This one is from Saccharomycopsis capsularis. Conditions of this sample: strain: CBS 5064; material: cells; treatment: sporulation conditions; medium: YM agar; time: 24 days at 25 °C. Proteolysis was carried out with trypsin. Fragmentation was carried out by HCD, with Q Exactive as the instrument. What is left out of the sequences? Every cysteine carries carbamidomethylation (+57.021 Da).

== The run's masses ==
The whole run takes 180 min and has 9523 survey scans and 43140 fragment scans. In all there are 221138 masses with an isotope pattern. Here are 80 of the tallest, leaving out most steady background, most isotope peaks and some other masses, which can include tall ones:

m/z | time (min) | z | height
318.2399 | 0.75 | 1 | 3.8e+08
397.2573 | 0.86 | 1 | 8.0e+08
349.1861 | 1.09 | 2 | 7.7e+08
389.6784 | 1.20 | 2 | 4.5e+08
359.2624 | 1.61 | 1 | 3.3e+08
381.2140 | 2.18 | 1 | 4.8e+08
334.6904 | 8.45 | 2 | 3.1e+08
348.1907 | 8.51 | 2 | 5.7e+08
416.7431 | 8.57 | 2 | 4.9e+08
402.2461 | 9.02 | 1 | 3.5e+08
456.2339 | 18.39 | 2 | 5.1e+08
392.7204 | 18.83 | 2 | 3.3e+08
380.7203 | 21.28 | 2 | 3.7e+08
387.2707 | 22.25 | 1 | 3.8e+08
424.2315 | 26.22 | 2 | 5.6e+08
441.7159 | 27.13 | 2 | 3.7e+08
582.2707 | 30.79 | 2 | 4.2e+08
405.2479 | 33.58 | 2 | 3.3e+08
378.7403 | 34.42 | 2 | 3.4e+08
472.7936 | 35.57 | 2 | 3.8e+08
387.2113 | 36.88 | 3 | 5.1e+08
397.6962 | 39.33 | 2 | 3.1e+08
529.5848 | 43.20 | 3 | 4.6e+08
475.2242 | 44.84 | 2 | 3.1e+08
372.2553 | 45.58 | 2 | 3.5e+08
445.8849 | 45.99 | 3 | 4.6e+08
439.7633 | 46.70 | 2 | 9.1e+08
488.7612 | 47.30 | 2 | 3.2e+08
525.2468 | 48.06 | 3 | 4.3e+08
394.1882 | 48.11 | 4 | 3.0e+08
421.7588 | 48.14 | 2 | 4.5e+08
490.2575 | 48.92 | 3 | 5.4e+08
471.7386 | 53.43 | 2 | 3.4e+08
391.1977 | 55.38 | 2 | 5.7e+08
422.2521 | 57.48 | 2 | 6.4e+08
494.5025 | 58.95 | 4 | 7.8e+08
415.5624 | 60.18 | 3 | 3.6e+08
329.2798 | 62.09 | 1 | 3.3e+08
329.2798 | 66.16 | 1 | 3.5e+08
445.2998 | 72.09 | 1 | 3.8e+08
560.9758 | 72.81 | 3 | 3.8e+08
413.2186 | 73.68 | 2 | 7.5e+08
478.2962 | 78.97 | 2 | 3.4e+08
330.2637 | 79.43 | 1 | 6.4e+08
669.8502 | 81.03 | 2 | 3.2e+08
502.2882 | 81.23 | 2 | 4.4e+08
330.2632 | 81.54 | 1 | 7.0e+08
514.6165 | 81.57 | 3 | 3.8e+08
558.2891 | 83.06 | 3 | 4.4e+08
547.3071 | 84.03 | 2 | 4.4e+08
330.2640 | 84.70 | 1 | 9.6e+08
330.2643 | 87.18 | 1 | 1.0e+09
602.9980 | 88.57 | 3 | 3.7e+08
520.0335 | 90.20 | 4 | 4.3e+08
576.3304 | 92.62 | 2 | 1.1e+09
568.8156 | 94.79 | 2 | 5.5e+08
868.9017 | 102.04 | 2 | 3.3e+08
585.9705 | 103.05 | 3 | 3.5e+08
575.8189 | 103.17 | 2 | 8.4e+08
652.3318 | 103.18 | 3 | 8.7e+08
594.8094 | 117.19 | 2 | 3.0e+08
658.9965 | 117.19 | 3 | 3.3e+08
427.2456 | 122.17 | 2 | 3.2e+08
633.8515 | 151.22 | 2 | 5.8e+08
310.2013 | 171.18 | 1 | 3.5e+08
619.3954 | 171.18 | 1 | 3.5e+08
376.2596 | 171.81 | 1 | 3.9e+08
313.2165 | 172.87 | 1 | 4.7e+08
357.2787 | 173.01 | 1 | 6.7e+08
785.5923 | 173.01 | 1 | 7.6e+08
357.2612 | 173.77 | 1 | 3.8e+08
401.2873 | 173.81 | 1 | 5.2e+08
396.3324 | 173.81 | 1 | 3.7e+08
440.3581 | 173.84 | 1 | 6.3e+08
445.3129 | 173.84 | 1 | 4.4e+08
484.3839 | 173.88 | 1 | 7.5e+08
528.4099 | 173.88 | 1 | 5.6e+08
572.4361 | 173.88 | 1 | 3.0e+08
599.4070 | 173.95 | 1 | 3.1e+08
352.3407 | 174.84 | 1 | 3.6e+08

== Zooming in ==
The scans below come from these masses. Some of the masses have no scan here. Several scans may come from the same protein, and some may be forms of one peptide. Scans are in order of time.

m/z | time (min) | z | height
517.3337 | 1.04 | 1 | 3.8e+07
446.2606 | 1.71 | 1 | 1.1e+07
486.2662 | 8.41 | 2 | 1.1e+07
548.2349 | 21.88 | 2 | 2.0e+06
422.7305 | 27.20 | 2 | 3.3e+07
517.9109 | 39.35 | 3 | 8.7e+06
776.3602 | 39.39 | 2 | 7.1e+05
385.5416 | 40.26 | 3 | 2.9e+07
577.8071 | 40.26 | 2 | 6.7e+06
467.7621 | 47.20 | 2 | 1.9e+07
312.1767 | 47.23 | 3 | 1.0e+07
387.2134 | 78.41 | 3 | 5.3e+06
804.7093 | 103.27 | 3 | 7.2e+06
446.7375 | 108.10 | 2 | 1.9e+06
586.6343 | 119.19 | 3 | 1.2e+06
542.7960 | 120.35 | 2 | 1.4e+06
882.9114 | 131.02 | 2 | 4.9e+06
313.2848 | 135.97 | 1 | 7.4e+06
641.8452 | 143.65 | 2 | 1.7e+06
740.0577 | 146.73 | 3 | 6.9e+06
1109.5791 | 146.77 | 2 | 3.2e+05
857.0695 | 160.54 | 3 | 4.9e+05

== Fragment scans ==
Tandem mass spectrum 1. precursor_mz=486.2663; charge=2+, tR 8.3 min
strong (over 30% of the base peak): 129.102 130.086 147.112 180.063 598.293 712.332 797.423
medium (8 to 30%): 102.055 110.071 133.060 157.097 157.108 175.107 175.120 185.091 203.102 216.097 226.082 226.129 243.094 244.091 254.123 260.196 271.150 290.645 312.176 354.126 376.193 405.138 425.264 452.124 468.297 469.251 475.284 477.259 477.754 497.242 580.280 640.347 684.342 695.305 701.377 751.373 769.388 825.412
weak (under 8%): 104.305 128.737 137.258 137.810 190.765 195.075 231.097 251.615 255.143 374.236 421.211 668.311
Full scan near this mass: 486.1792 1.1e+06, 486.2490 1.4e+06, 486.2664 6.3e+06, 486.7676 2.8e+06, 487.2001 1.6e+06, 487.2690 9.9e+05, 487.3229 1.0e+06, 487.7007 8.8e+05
Peptide call: RNPETNLK
Estimated probability: 0.99
Protein: Catalase (DASC09_003310, A0AAV5QE31, Saccharomycopsis crataegensis)
Annotated peaks: 102.055 immonium E | 129.102 y1-H2O+ | 130.086 y1-NH3+ | 147.112 y1+ | 203.102 internal ET-CO | 216.097 internal TN | 231.097 internal ET | 254.123 b2-NH3+ | 260.196 y2+ | 271.150 b2+ | 290.645 b5-H2O++ | 374.236 y3+ | 469.251 a4+ | 475.284 y4+ | 477.259 precursor-H2O++ | 477.754 precursor-NH3++ | 497.242 b4+ | 580.280 b5-H2O+ | 598.293 b5+ | 684.342 a6+ | 695.305 b6-NH3+ | 701.377 y6+ | 712.332 b6+ | 797.423 a7+ | 825.412 b7+

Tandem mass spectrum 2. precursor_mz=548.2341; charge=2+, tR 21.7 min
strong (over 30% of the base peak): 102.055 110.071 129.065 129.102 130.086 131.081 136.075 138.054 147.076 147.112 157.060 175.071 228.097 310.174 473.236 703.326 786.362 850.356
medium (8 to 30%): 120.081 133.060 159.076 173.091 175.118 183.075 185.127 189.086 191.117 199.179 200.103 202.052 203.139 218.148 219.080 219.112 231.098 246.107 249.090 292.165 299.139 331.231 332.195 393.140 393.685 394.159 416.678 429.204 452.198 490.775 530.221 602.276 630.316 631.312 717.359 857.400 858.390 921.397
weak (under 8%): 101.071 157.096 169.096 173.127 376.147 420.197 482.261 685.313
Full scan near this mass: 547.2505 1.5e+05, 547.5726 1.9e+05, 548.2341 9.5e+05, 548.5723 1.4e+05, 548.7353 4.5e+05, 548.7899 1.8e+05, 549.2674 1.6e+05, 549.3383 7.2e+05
Peptide call: unassigned

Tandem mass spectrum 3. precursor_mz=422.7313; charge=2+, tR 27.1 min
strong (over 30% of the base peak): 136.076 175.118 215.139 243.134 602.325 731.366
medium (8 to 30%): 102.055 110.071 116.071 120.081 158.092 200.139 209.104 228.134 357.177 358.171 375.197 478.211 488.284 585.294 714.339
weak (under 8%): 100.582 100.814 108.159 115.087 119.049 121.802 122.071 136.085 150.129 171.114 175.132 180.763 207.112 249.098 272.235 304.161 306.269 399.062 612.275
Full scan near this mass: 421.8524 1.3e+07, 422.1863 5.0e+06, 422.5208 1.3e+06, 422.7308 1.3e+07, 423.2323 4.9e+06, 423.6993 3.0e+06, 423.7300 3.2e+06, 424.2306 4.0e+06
Peptide call: LENLAER
Estimated probability: 0.90
Alternatives: IENLAER, 0.05
Leucine and isoleucine cannot be told apart here.
Protein: Nascent polypeptide-associated complex subunit alpha (DASC09_053080, A0AAV5QST2, Saccharomycopsis crataegensis)
Annotated peaks, taking the likeliest candidate: 102.055 immonium E | 158.092 y1-NH3+ | 175.118 y1+ | 200.139 internal NL-CO | 215.139 a2+ | 228.134 internal NL | 243.134 b2+ | 304.161 y2+ | 357.177 b3+ | 358.171 y3-NH3+ | 375.197 y3+ | 488.284 y4+ | 585.294 y5-NH3+ | 602.325 y5+ | 714.339 y6-NH3+ | 731.366 y6+

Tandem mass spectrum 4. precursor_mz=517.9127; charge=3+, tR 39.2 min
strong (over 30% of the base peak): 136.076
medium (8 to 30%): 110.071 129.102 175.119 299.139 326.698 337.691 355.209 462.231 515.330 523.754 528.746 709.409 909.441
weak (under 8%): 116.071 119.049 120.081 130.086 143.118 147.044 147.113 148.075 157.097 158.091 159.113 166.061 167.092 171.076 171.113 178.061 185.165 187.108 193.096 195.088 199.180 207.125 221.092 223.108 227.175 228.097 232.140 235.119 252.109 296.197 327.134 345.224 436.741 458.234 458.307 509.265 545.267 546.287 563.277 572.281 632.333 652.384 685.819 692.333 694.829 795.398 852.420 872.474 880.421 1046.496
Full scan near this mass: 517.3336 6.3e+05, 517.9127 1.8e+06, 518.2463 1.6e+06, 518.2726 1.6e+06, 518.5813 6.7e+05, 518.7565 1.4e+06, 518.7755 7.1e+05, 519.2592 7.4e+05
Peptide call: YGTSPHGGYGLGTER
Estimated probability: 0.99
Protein: asparagine--tRNA ligase (DASC09_036600, A0AAV5QPV8, Saccharomycopsis crataegensis)
Annotated peaks: 110.071 immonium H | 136.076 immonium Y | 143.118 internal GL-CO | 158.091 y1-NH3+ | 167.092 internal HG-CO | 171.113 internal GL | 175.119 y1+ | 193.096 a2+ | 195.088 internal HG | 207.125 internal PH-CO | 221.092 b2+ | 223.108 y4-NH3++ | 235.119 internal PH | 252.109 internal HGG | 462.231 y4+ | 523.754 y10++ | 563.277 y11-H2O++ | 572.281 y11++ | 632.333 y6+ | 685.819 y14-H2O++ | 694.829 y14++ | 795.398 y7+ | 852.420 y8+ | 909.441 y9+ | 1046.496 y10+

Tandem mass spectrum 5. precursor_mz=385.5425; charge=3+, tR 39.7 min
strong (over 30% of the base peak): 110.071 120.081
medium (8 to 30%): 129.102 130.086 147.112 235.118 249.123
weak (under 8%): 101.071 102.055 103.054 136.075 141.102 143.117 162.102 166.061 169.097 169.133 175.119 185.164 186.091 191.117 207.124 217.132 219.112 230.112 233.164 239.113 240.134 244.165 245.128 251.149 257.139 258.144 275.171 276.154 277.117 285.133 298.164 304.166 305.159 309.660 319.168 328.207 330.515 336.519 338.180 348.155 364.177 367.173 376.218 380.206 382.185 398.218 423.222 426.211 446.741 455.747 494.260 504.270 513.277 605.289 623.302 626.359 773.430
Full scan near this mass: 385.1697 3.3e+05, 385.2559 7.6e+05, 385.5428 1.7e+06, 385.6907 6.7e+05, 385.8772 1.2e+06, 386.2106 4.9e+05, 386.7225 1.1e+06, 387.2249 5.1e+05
Peptide call: FPHFIHTQK
Estimated probability: 0.99
Protein: Catalase (DASC09_003310, A0AAV5QE31, Saccharomycopsis crataegensis)
Annotated peaks: 101.071 immonium Q | 110.071 immonium H | 120.081 immonium F | 129.102 y1-H2O+ | 130.086 y1-NH3+ | 147.112 y1+ | 207.124 internal PH-CO | 217.132 a2+ | 230.112 internal TQ | 235.118 internal PH | 239.113 internal HT | 245.128 b2+ | 251.149 internal IH | 257.139 y4++ | 258.144 y2-NH3+ | 275.171 y2+ | 285.133 internal HF | 304.166 y7+++ | 336.519 y8+++ | 364.177 b3-H2O+ | 367.173 internal HTQ | 376.218 y3+ | 382.185 b3+ | 398.218 internal HFI | 446.741 y7-H2O++ | 455.747 y7++ | 504.270 y8++ | 513.277 y4+ | 626.359 y5+ | 773.430 y6+

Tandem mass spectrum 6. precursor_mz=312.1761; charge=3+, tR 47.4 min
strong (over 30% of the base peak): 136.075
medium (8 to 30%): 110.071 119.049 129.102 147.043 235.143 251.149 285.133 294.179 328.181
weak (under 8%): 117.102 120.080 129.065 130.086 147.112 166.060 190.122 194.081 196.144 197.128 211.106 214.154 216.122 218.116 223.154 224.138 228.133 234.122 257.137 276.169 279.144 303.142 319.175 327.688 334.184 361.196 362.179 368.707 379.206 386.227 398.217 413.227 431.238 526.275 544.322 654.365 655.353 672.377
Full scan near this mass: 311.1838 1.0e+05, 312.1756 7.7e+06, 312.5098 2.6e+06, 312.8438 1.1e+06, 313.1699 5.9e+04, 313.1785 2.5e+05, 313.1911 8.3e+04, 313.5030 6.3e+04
Peptide call: YVQIHFK
Estimated probability: 0.99
Protein: Catalase (DASC09_003310, A0AAV5QE31, Saccharomycopsis crataegensis)
Annotated peaks: 110.071 immonium H | 120.080 immonium F | 129.102 y1-H2O+ | 130.086 y1-NH3+ | 136.075 immonium Y | 147.112 y1+ | 216.122 y3++ | 223.154 internal IH-CO | 228.133 internal VQ | 235.143 a2+ | 251.149 internal IH | 257.137 internal HF-CO | 276.169 y2-H2O+ | 285.133 internal HF | 294.179 y2+ | 328.181 y5-NH3++ | 379.206 internal QIH | 386.227 y6++ | 398.217 internal IHF | 413.227 y3-H2O+ | 431.238 y3+ | 526.275 internal QIHF | 544.322 y4+ | 655.353 y5-NH3+ | 672.377 y5+

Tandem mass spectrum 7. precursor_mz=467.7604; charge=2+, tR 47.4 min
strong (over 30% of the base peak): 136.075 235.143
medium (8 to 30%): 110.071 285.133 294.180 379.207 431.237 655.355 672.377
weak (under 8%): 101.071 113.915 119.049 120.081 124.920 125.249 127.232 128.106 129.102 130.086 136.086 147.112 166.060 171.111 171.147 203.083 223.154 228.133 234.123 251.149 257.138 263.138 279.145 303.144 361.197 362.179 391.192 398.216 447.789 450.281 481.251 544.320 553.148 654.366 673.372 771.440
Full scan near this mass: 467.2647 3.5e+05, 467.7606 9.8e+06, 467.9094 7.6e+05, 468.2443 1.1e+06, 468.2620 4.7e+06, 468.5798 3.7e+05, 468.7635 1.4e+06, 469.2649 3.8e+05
Same neutral mass as scan 6, at another charge and at about the same time. The peaks in common include that scan's y1+, y2+, y3+, y4+ and y5+.
Peptide call: YVQIHFK
Estimated probability: 0.99
Protein: Catalase (DASC09_003310, A0AAV5QE31, Saccharomycopsis crataegensis)
Annotated peaks: 101.071 immonium Q | 110.071 immonium H | 120.081 immonium F | 129.102 y1-H2O+ | 130.086 y1-NH3+ | 136.075 immonium Y | 147.112 y1+ | 223.154 internal IH-CO | 228.133 internal VQ | 235.143 a2+ | 251.149 internal IH | 257.138 internal HF-CO | 263.138 b2+ | 285.133 internal HF | 294.180 y2+ | 379.207 internal QIH | 391.192 b3+ | 398.216 internal IHF | 431.237 y3+ | 544.320 y4+ | 655.355 y5-NH3+ | 672.377 y5+ | 771.440 y6+

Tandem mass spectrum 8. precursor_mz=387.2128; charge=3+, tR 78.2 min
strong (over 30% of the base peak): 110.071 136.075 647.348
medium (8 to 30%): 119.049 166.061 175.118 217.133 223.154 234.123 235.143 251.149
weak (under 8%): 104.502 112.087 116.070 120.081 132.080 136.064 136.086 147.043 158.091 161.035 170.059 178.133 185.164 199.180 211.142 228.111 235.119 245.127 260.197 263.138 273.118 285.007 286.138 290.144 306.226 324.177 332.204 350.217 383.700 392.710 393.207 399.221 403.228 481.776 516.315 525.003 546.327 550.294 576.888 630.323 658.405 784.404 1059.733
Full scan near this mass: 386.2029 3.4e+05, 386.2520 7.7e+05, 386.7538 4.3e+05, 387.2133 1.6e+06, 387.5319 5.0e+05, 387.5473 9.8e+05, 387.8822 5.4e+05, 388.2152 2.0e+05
Peptide call: YVLHPFLDR
Estimated probability: 0.99
Protein: Valine--tRNA ligase, mitochondrial (DASC09_010410, A0AAV5QGC9, Saccharomycopsis crataegensis)
Annotated peaks: 110.071 immonium H | 112.087 immonium R-NH3 | 120.081 immonium F | 136.075 immonium Y | 158.091 y1-NH3+ | 175.118 y1+ | 223.154 internal LH-CO | 235.119 internal HP | 235.143 a2+ | 245.127 b2-H2O+ | 251.149 internal LH | 263.138 b2+ | 273.118 y2-NH3+ | 290.144 y2+ | 324.177 y5++ | 350.217 internal VLH | 383.700 y6-H2O++ | 392.710 y6++ | 403.228 y3+ | 550.294 y4+ | 630.323 y5-NH3+ | 647.348 y5+ | 784.404 y6+

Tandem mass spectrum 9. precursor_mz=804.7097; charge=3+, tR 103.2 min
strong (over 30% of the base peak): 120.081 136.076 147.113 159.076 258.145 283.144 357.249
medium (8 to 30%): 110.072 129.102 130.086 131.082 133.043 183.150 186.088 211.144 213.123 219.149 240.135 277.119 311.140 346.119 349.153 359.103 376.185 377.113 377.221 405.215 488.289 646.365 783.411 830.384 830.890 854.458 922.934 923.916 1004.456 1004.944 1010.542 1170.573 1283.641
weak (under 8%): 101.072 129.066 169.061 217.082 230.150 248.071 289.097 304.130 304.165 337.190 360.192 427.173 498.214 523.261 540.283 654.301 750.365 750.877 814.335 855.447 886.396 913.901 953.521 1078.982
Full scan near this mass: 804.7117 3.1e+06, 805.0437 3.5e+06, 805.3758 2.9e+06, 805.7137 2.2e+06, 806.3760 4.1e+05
Peptide call: TGVFYGQCSELCGVAHSAMPIK
Estimated probability: 0.99
Protein: Cytochrome c oxidase polypeptide II (DASC09_054680, A0AAV5QWC0, Saccharomycopsis crataegensis)
Annotated peaks: 101.072 immonium Q | 110.072 immonium H | 120.081 immonium F | 129.102 y1-H2O+ | 130.086 y1-NH3+ | 131.082 a2+ | 133.043 immonium C(cam) | 136.076 immonium Y | 147.113 y1+ | 159.076 b2+ | 183.150 internal PI-CO | 186.088 internal GQ | 211.144 internal PI | 217.082 internal SE | 230.150 a3+ | 240.135 b3-H2O+ | 248.071 internal CS | 258.145 b3+ | 283.144 internal FY-CO | 289.097 internal QC | 304.165 internal GVF | 311.140 internal FY | 346.119 internal GQC | 349.153 internal YGQ | 357.249 y3+ | 359.103 internal CSE-H2O | 377.113 internal CSE | 405.215 b4+ | 427.173 internal HSAM | 488.289 y4+ | 646.365 y6+ | 750.365 y14++ | 783.411 y7+ | 830.384 y15++ | 830.890 y15++ 13C | 854.458 y8+ | 922.934 y17++ | 953.521 y9+ | 1004.456 y18++ | 1010.542 y10+ | 1170.573 y11+

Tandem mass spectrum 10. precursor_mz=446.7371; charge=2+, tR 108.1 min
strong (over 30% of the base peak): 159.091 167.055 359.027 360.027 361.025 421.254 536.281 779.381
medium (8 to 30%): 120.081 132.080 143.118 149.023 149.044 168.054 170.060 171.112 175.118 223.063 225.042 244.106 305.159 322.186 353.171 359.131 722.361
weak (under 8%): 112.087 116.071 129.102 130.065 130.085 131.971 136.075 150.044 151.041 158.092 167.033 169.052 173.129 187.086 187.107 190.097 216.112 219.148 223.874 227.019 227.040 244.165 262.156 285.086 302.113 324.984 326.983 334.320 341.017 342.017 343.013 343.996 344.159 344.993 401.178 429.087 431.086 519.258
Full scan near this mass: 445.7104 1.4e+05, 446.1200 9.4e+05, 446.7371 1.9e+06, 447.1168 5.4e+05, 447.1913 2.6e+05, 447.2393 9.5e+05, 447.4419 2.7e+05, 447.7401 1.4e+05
Peptide call: LGWN(deam)VFR
Estimated probability: 0.99
Protein: arginine--tRNA ligase (DASC09_018230, A0AAV5QK22, Saccharomycopsis crataegensis)
Annotated peaks: 112.087 immonium R-NH3 | 120.081 immonium F | 143.118 a2+ | 158.092 y1-NH3+ | 159.091 immonium W | 171.112 b2+ | 175.118 y1+ | 305.159 y2-NH3+ | 322.186 y2+ | 353.171 y5-NH3++ | 359.131 internal GWN(deam) | 401.178 internal WN(deam)V | 421.254 y3+ | 519.258 y4-NH3+ | 536.281 y4+ | 722.361 y5+ | 779.381 y6+

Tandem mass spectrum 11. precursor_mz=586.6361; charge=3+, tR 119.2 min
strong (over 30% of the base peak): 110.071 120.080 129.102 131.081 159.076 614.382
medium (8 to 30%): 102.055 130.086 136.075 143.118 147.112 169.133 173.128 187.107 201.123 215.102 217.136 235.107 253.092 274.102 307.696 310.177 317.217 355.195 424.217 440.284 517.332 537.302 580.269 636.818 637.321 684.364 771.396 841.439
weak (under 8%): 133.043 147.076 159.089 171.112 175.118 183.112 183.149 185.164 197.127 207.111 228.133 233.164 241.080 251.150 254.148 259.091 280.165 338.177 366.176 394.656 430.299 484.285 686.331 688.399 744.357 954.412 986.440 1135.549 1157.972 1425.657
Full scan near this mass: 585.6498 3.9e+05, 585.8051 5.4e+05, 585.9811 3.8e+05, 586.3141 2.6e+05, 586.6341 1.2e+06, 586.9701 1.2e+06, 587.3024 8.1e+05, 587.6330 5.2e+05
Peptide call: SADVIHDFCVPSLGLK
Estimated probability: 0.99
Protein: Cytochrome c oxidase polypeptide II (DASC09_054680, A0AAV5QWC0, Saccharomycopsis crataegensis)
Annotated peaks: 110.071 immonium H | 120.080 immonium F | 129.102 y1-H2O+ | 130.086 y1-NH3+ | 131.081 a2+ | 133.043 immonium C(cam) | 143.118 internal LG-CO | 147.112 y1+ | 159.076 b2+ | 169.133 internal VP-CO | 171.112 internal LG | 173.128 internal SL-CO | 183.112 internal SL-H2O | 187.107 internal DV-CO | 197.127 internal VP | 201.123 internal SL | 215.102 internal DV | 251.150 internal IH | 253.092 internal HD | 274.102 b3+ | 307.696 y6++ | 317.217 y3+ | 355.195 internal PSLG | 366.176 internal IHD | 430.299 y4+ | 517.332 y5+ | 614.382 y6+ | 636.818 y11++ | 637.321 y11++ 13C | 684.364 y12-H2O++

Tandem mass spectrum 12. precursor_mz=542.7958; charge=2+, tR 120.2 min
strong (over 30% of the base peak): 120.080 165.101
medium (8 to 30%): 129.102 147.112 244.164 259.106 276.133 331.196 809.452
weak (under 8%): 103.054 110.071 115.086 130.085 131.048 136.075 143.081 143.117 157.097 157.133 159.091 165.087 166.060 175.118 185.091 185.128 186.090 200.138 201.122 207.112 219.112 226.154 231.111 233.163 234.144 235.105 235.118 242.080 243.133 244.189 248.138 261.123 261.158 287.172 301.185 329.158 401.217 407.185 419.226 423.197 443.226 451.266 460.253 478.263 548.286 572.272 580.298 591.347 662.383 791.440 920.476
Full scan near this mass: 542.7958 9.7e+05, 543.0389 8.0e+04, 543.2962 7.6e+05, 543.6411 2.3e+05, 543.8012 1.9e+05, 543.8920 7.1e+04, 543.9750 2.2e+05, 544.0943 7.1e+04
Peptide call: FQFALFSPK
Estimated probability: 0.99
Protein: PH domain-containing protein (DASC09_013810, A0AAV5QH74, Saccharomycopsis crataegensis)
Annotated peaks: 120.080 immonium F | 129.102 y1-H2O+ | 130.085 y1-NH3+ | 147.112 y1+ | 157.097 internal SP-CO | 157.133 internal AL-CO | 185.091 internal SP | 185.128 internal AL | 207.112 internal FS-CO | 219.112 internal FA | 226.154 y2-H2O+ | 233.163 internal LF-CO | 235.105 internal FS | 244.164 y2+ | 248.138 a2+ | 259.106 b2-NH3+ | 261.158 internal LF | 276.133 b2+ | 287.172 y5-H2O++ | 331.196 y3+ | 419.226 internal ALFS | 423.197 b3+ | 460.253 y4-H2O+ | 478.263 y4+ | 591.347 y5+ | 662.383 y6+ | 791.440 y7-H2O+ | 809.452 y7+

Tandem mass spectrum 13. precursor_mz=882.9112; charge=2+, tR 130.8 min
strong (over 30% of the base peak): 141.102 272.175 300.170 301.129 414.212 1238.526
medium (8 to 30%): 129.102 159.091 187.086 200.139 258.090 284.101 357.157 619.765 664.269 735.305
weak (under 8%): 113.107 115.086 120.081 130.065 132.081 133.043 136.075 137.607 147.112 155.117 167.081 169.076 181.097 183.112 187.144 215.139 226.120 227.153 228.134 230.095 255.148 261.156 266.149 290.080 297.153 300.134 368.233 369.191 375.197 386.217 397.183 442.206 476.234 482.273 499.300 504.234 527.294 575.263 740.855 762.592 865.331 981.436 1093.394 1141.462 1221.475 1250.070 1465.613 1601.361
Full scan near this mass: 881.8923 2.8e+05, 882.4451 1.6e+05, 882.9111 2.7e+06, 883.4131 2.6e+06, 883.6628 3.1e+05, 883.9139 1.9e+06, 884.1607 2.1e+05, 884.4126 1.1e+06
Peptide call: LWNLPAVFCCENNK
Estimated probability: 0.99
Protein: Pyruvate dehydrogenase E1 component subunit alpha (DASC09_014810, A0AAV5QHQ6, Saccharomycopsis crataegensis)
Annotated peaks: 120.081 immonium F | 129.102 y1-H2O+ | 133.043 immonium C(cam) | 147.112 y1+ | 159.091 immonium W | 200.139 internal NL-CO | 228.134 internal NL | 261.156 y2+ | 272.175 a2+ | 290.080 internal CE | 300.170 b2+ | 301.129 internal WN | 375.197 y3+ | 386.217 a3+ | 397.183 b3-NH3+ | 414.212 b3+ | 499.300 a4+ | 504.234 y4+ | 527.294 b4+ | 575.263 internal PAVFC | 619.765 y10++ | 664.269 y5+ | 1141.462 y9+ | 1238.526 y10+

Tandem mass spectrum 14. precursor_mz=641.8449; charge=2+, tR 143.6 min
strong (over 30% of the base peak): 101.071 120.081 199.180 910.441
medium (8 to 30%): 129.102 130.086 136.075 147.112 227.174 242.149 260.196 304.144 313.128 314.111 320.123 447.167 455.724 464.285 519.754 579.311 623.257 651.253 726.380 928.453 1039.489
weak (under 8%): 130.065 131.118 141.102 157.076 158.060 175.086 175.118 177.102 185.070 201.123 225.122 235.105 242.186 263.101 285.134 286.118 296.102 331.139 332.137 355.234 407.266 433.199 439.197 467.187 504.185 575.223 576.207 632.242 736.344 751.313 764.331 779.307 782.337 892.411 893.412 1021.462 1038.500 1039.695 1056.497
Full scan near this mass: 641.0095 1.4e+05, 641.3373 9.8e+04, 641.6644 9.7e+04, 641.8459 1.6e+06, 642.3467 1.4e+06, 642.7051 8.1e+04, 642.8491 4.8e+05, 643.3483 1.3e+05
Peptide call: unassigned

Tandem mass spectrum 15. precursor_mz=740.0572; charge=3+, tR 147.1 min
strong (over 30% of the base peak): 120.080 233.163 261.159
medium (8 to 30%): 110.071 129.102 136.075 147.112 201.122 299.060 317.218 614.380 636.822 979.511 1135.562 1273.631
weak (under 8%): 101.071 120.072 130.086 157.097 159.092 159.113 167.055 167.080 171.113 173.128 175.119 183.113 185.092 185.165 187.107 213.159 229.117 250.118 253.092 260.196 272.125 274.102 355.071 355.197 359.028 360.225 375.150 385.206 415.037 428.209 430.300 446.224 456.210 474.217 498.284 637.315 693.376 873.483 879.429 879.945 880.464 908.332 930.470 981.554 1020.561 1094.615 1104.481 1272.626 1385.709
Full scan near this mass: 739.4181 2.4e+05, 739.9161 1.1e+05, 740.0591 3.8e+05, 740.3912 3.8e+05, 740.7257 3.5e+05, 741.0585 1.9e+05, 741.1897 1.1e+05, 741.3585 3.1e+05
Against scan 11, the neutral mass is about 460.26 Da heavier. Shared peaks include that scan's y1+, y3+, y4+, y6+ and y11++.
Peptide call: FIVTSADVIHDFCVPSLGLK
Estimated probability: 0.99
Protein: Cytochrome c oxidase polypeptide II (DASC09_054680, A0AAV5QWC0, Saccharomycopsis crataegensis)
Annotated peaks: 110.071 immonium H | 120.080 immonium F | 129.102 y1-H2O+ | 130.086 y1-NH3+ | 147.112 y1+ | 157.097 internal PS-CO | 159.113 y3++ | 167.080 internal PS-H2O | 171.113 internal LG | 173.128 internal VT-CO | 183.113 internal VT-H2O | 185.092 internal PS | 185.165 internal IV-CO | 201.122 internal VT | 213.159 internal IV | 233.163 a2+ | 253.092 internal HD | 260.196 y2+ | 261.159 b2+ | 274.102 internal SAD | 317.218 y3+ | 355.197 internal PSLG | 360.225 b3+ | 375.150 internal TSAD | 430.300 y4+ | 614.380 y6+ | 636.822 y11++ | 693.376 y12++ | 873.483 y8+ | 979.511 y18++ | 1020.561 y9+ | 1135.562 y10+ | 1272.626 y11+ | 1273.631 y11+ 13C | 1385.709 y12+

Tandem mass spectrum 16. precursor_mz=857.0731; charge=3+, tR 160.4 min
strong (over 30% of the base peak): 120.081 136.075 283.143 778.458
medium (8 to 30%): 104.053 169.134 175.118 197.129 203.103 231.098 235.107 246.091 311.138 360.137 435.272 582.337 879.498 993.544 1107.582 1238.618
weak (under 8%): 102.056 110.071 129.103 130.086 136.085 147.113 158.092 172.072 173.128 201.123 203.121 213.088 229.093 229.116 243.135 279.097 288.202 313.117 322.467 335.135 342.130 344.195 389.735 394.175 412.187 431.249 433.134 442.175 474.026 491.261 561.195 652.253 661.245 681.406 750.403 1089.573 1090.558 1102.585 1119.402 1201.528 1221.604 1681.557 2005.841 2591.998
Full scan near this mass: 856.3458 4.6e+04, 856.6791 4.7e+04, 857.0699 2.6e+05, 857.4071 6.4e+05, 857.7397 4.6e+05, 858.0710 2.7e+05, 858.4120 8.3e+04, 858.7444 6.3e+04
Peptide call: FYTEEGNYDLVMNNTPVFFIR
Estimated probability: 0.99
Protein: Catalase (DASC09_003310, A0AAV5QE31, Saccharomycopsis crataegensis)
Annotated peaks: 102.056 immonium E | 104.053 immonium M | 120.081 immonium F | 136.075 immonium Y | 158.092 y1-NH3+ | 169.134 internal PV-CO | 172.072 internal GN | 175.118 y1+ | 197.129 internal PV | 201.123 internal DL-CO | 203.103 internal TE-CO | 213.088 internal TE-H2O | 229.093 internal NN | 229.116 internal DL | 231.098 internal TE | 246.091 internal MN | 279.097 internal YD | 283.143 a2+ | 288.202 y2+ | 311.138 b2+ | 335.135 internal GNY | 342.130 internal TEE-H2O | 344.195 internal PVF | 360.137 internal TEE | 389.735 y6++ | 394.175 b3-H2O+ | 412.187 b3+ | 431.249 y7-H2O++ | 435.272 y3+ | 491.261 internal PVFF | 582.337 y4+ | 652.253 b5-H2O+ | 681.406 y5+ | 778.458 y6+ | 879.498 y7+ | 993.544 y8+ | 1089.573 y9-H2O+ | 1090.558 y9-NH3+ | 1107.582 y9+ | 1221.604 y10-NH3+ | 1238.618 y10+

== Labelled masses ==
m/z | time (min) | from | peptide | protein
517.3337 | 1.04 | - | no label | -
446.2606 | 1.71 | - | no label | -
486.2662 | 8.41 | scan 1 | RNPETNLK | Catalase (A0AAV5QE31)
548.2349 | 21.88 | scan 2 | no label | -
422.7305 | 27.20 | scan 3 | LENLAER | Nascent polypeptide-associated complex subunit alpha (A0AAV5QST2)
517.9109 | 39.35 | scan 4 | YGTSPHGGYGLGTER | asparagine--tRNA ligase (A0AAV5QPV8)
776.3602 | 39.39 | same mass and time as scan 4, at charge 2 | YGTSPHGGYGLGTER | asparagine--tRNA ligase (A0AAV5QPV8)
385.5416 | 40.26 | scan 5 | FPHFIHTQK | Catalase (A0AAV5QE31)
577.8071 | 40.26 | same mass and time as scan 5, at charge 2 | FPHFIHTQK | Catalase (A0AAV5QE31)
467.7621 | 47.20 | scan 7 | YVQIHFK | Catalase (A0AAV5QE31)
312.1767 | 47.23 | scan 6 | YVQIHFK | Catalase (A0AAV5QE31)
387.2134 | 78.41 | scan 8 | YVLHPFLDR | Valine--tRNA ligase, mitochondrial (A0AAV5QGC9)
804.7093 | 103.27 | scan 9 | TGVFYGQCSELCGVAHSAMPIK | Cytochrome c oxidase polypeptide II (A0AAV5QWC0)
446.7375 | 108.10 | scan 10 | LGWN(deam)VFR | arginine--tRNA ligase (A0AAV5QK22)
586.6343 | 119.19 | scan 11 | SADVIHDFCVPSLGLK | Cytochrome c oxidase polypeptide II (A0AAV5QWC0)
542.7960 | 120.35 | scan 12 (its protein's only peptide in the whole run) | FQFALFSPK | PH domain-containing protein (A0AAV5QH74) (rests on one peptide)
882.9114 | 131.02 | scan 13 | LWNLPAVFCCENNK | Pyruvate dehydrogenase E1 component subunit alpha (A0AAV5QHQ6)
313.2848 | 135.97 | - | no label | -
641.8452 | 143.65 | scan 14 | no label | -
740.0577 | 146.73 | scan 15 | FIVTSADVIHDFCVPSLGLK | Cytochrome c oxidase polypeptide II (A0AAV5QWC0)
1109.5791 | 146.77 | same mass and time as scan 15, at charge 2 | FIVTSADVIHDFCVPSLGLK | Cytochrome c oxidase polypeptide II (A0AAV5QWC0)
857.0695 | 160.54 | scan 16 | FYTEEGNYDLVMNNTPVFFIR | Catalase (A0AAV5QE31)

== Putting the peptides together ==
- Scans 1, 5, 6, 7 and 16: 4 peptides of Catalase (DASC09_003310, A0AAV5QE31, Saccharomycopsis crataegensis). These scans cover residues 116-136, 141-157 and 211-217 of its 514 residues.
- Scans 9, 11 and 15: 3 peptides of Cytochrome c oxidase polypeptide II (DASC09_054680, A0AAV5QWC0, Saccharomycopsis crataegensis). These scans cover residues 18-37 and 55-76 of its 88 residues.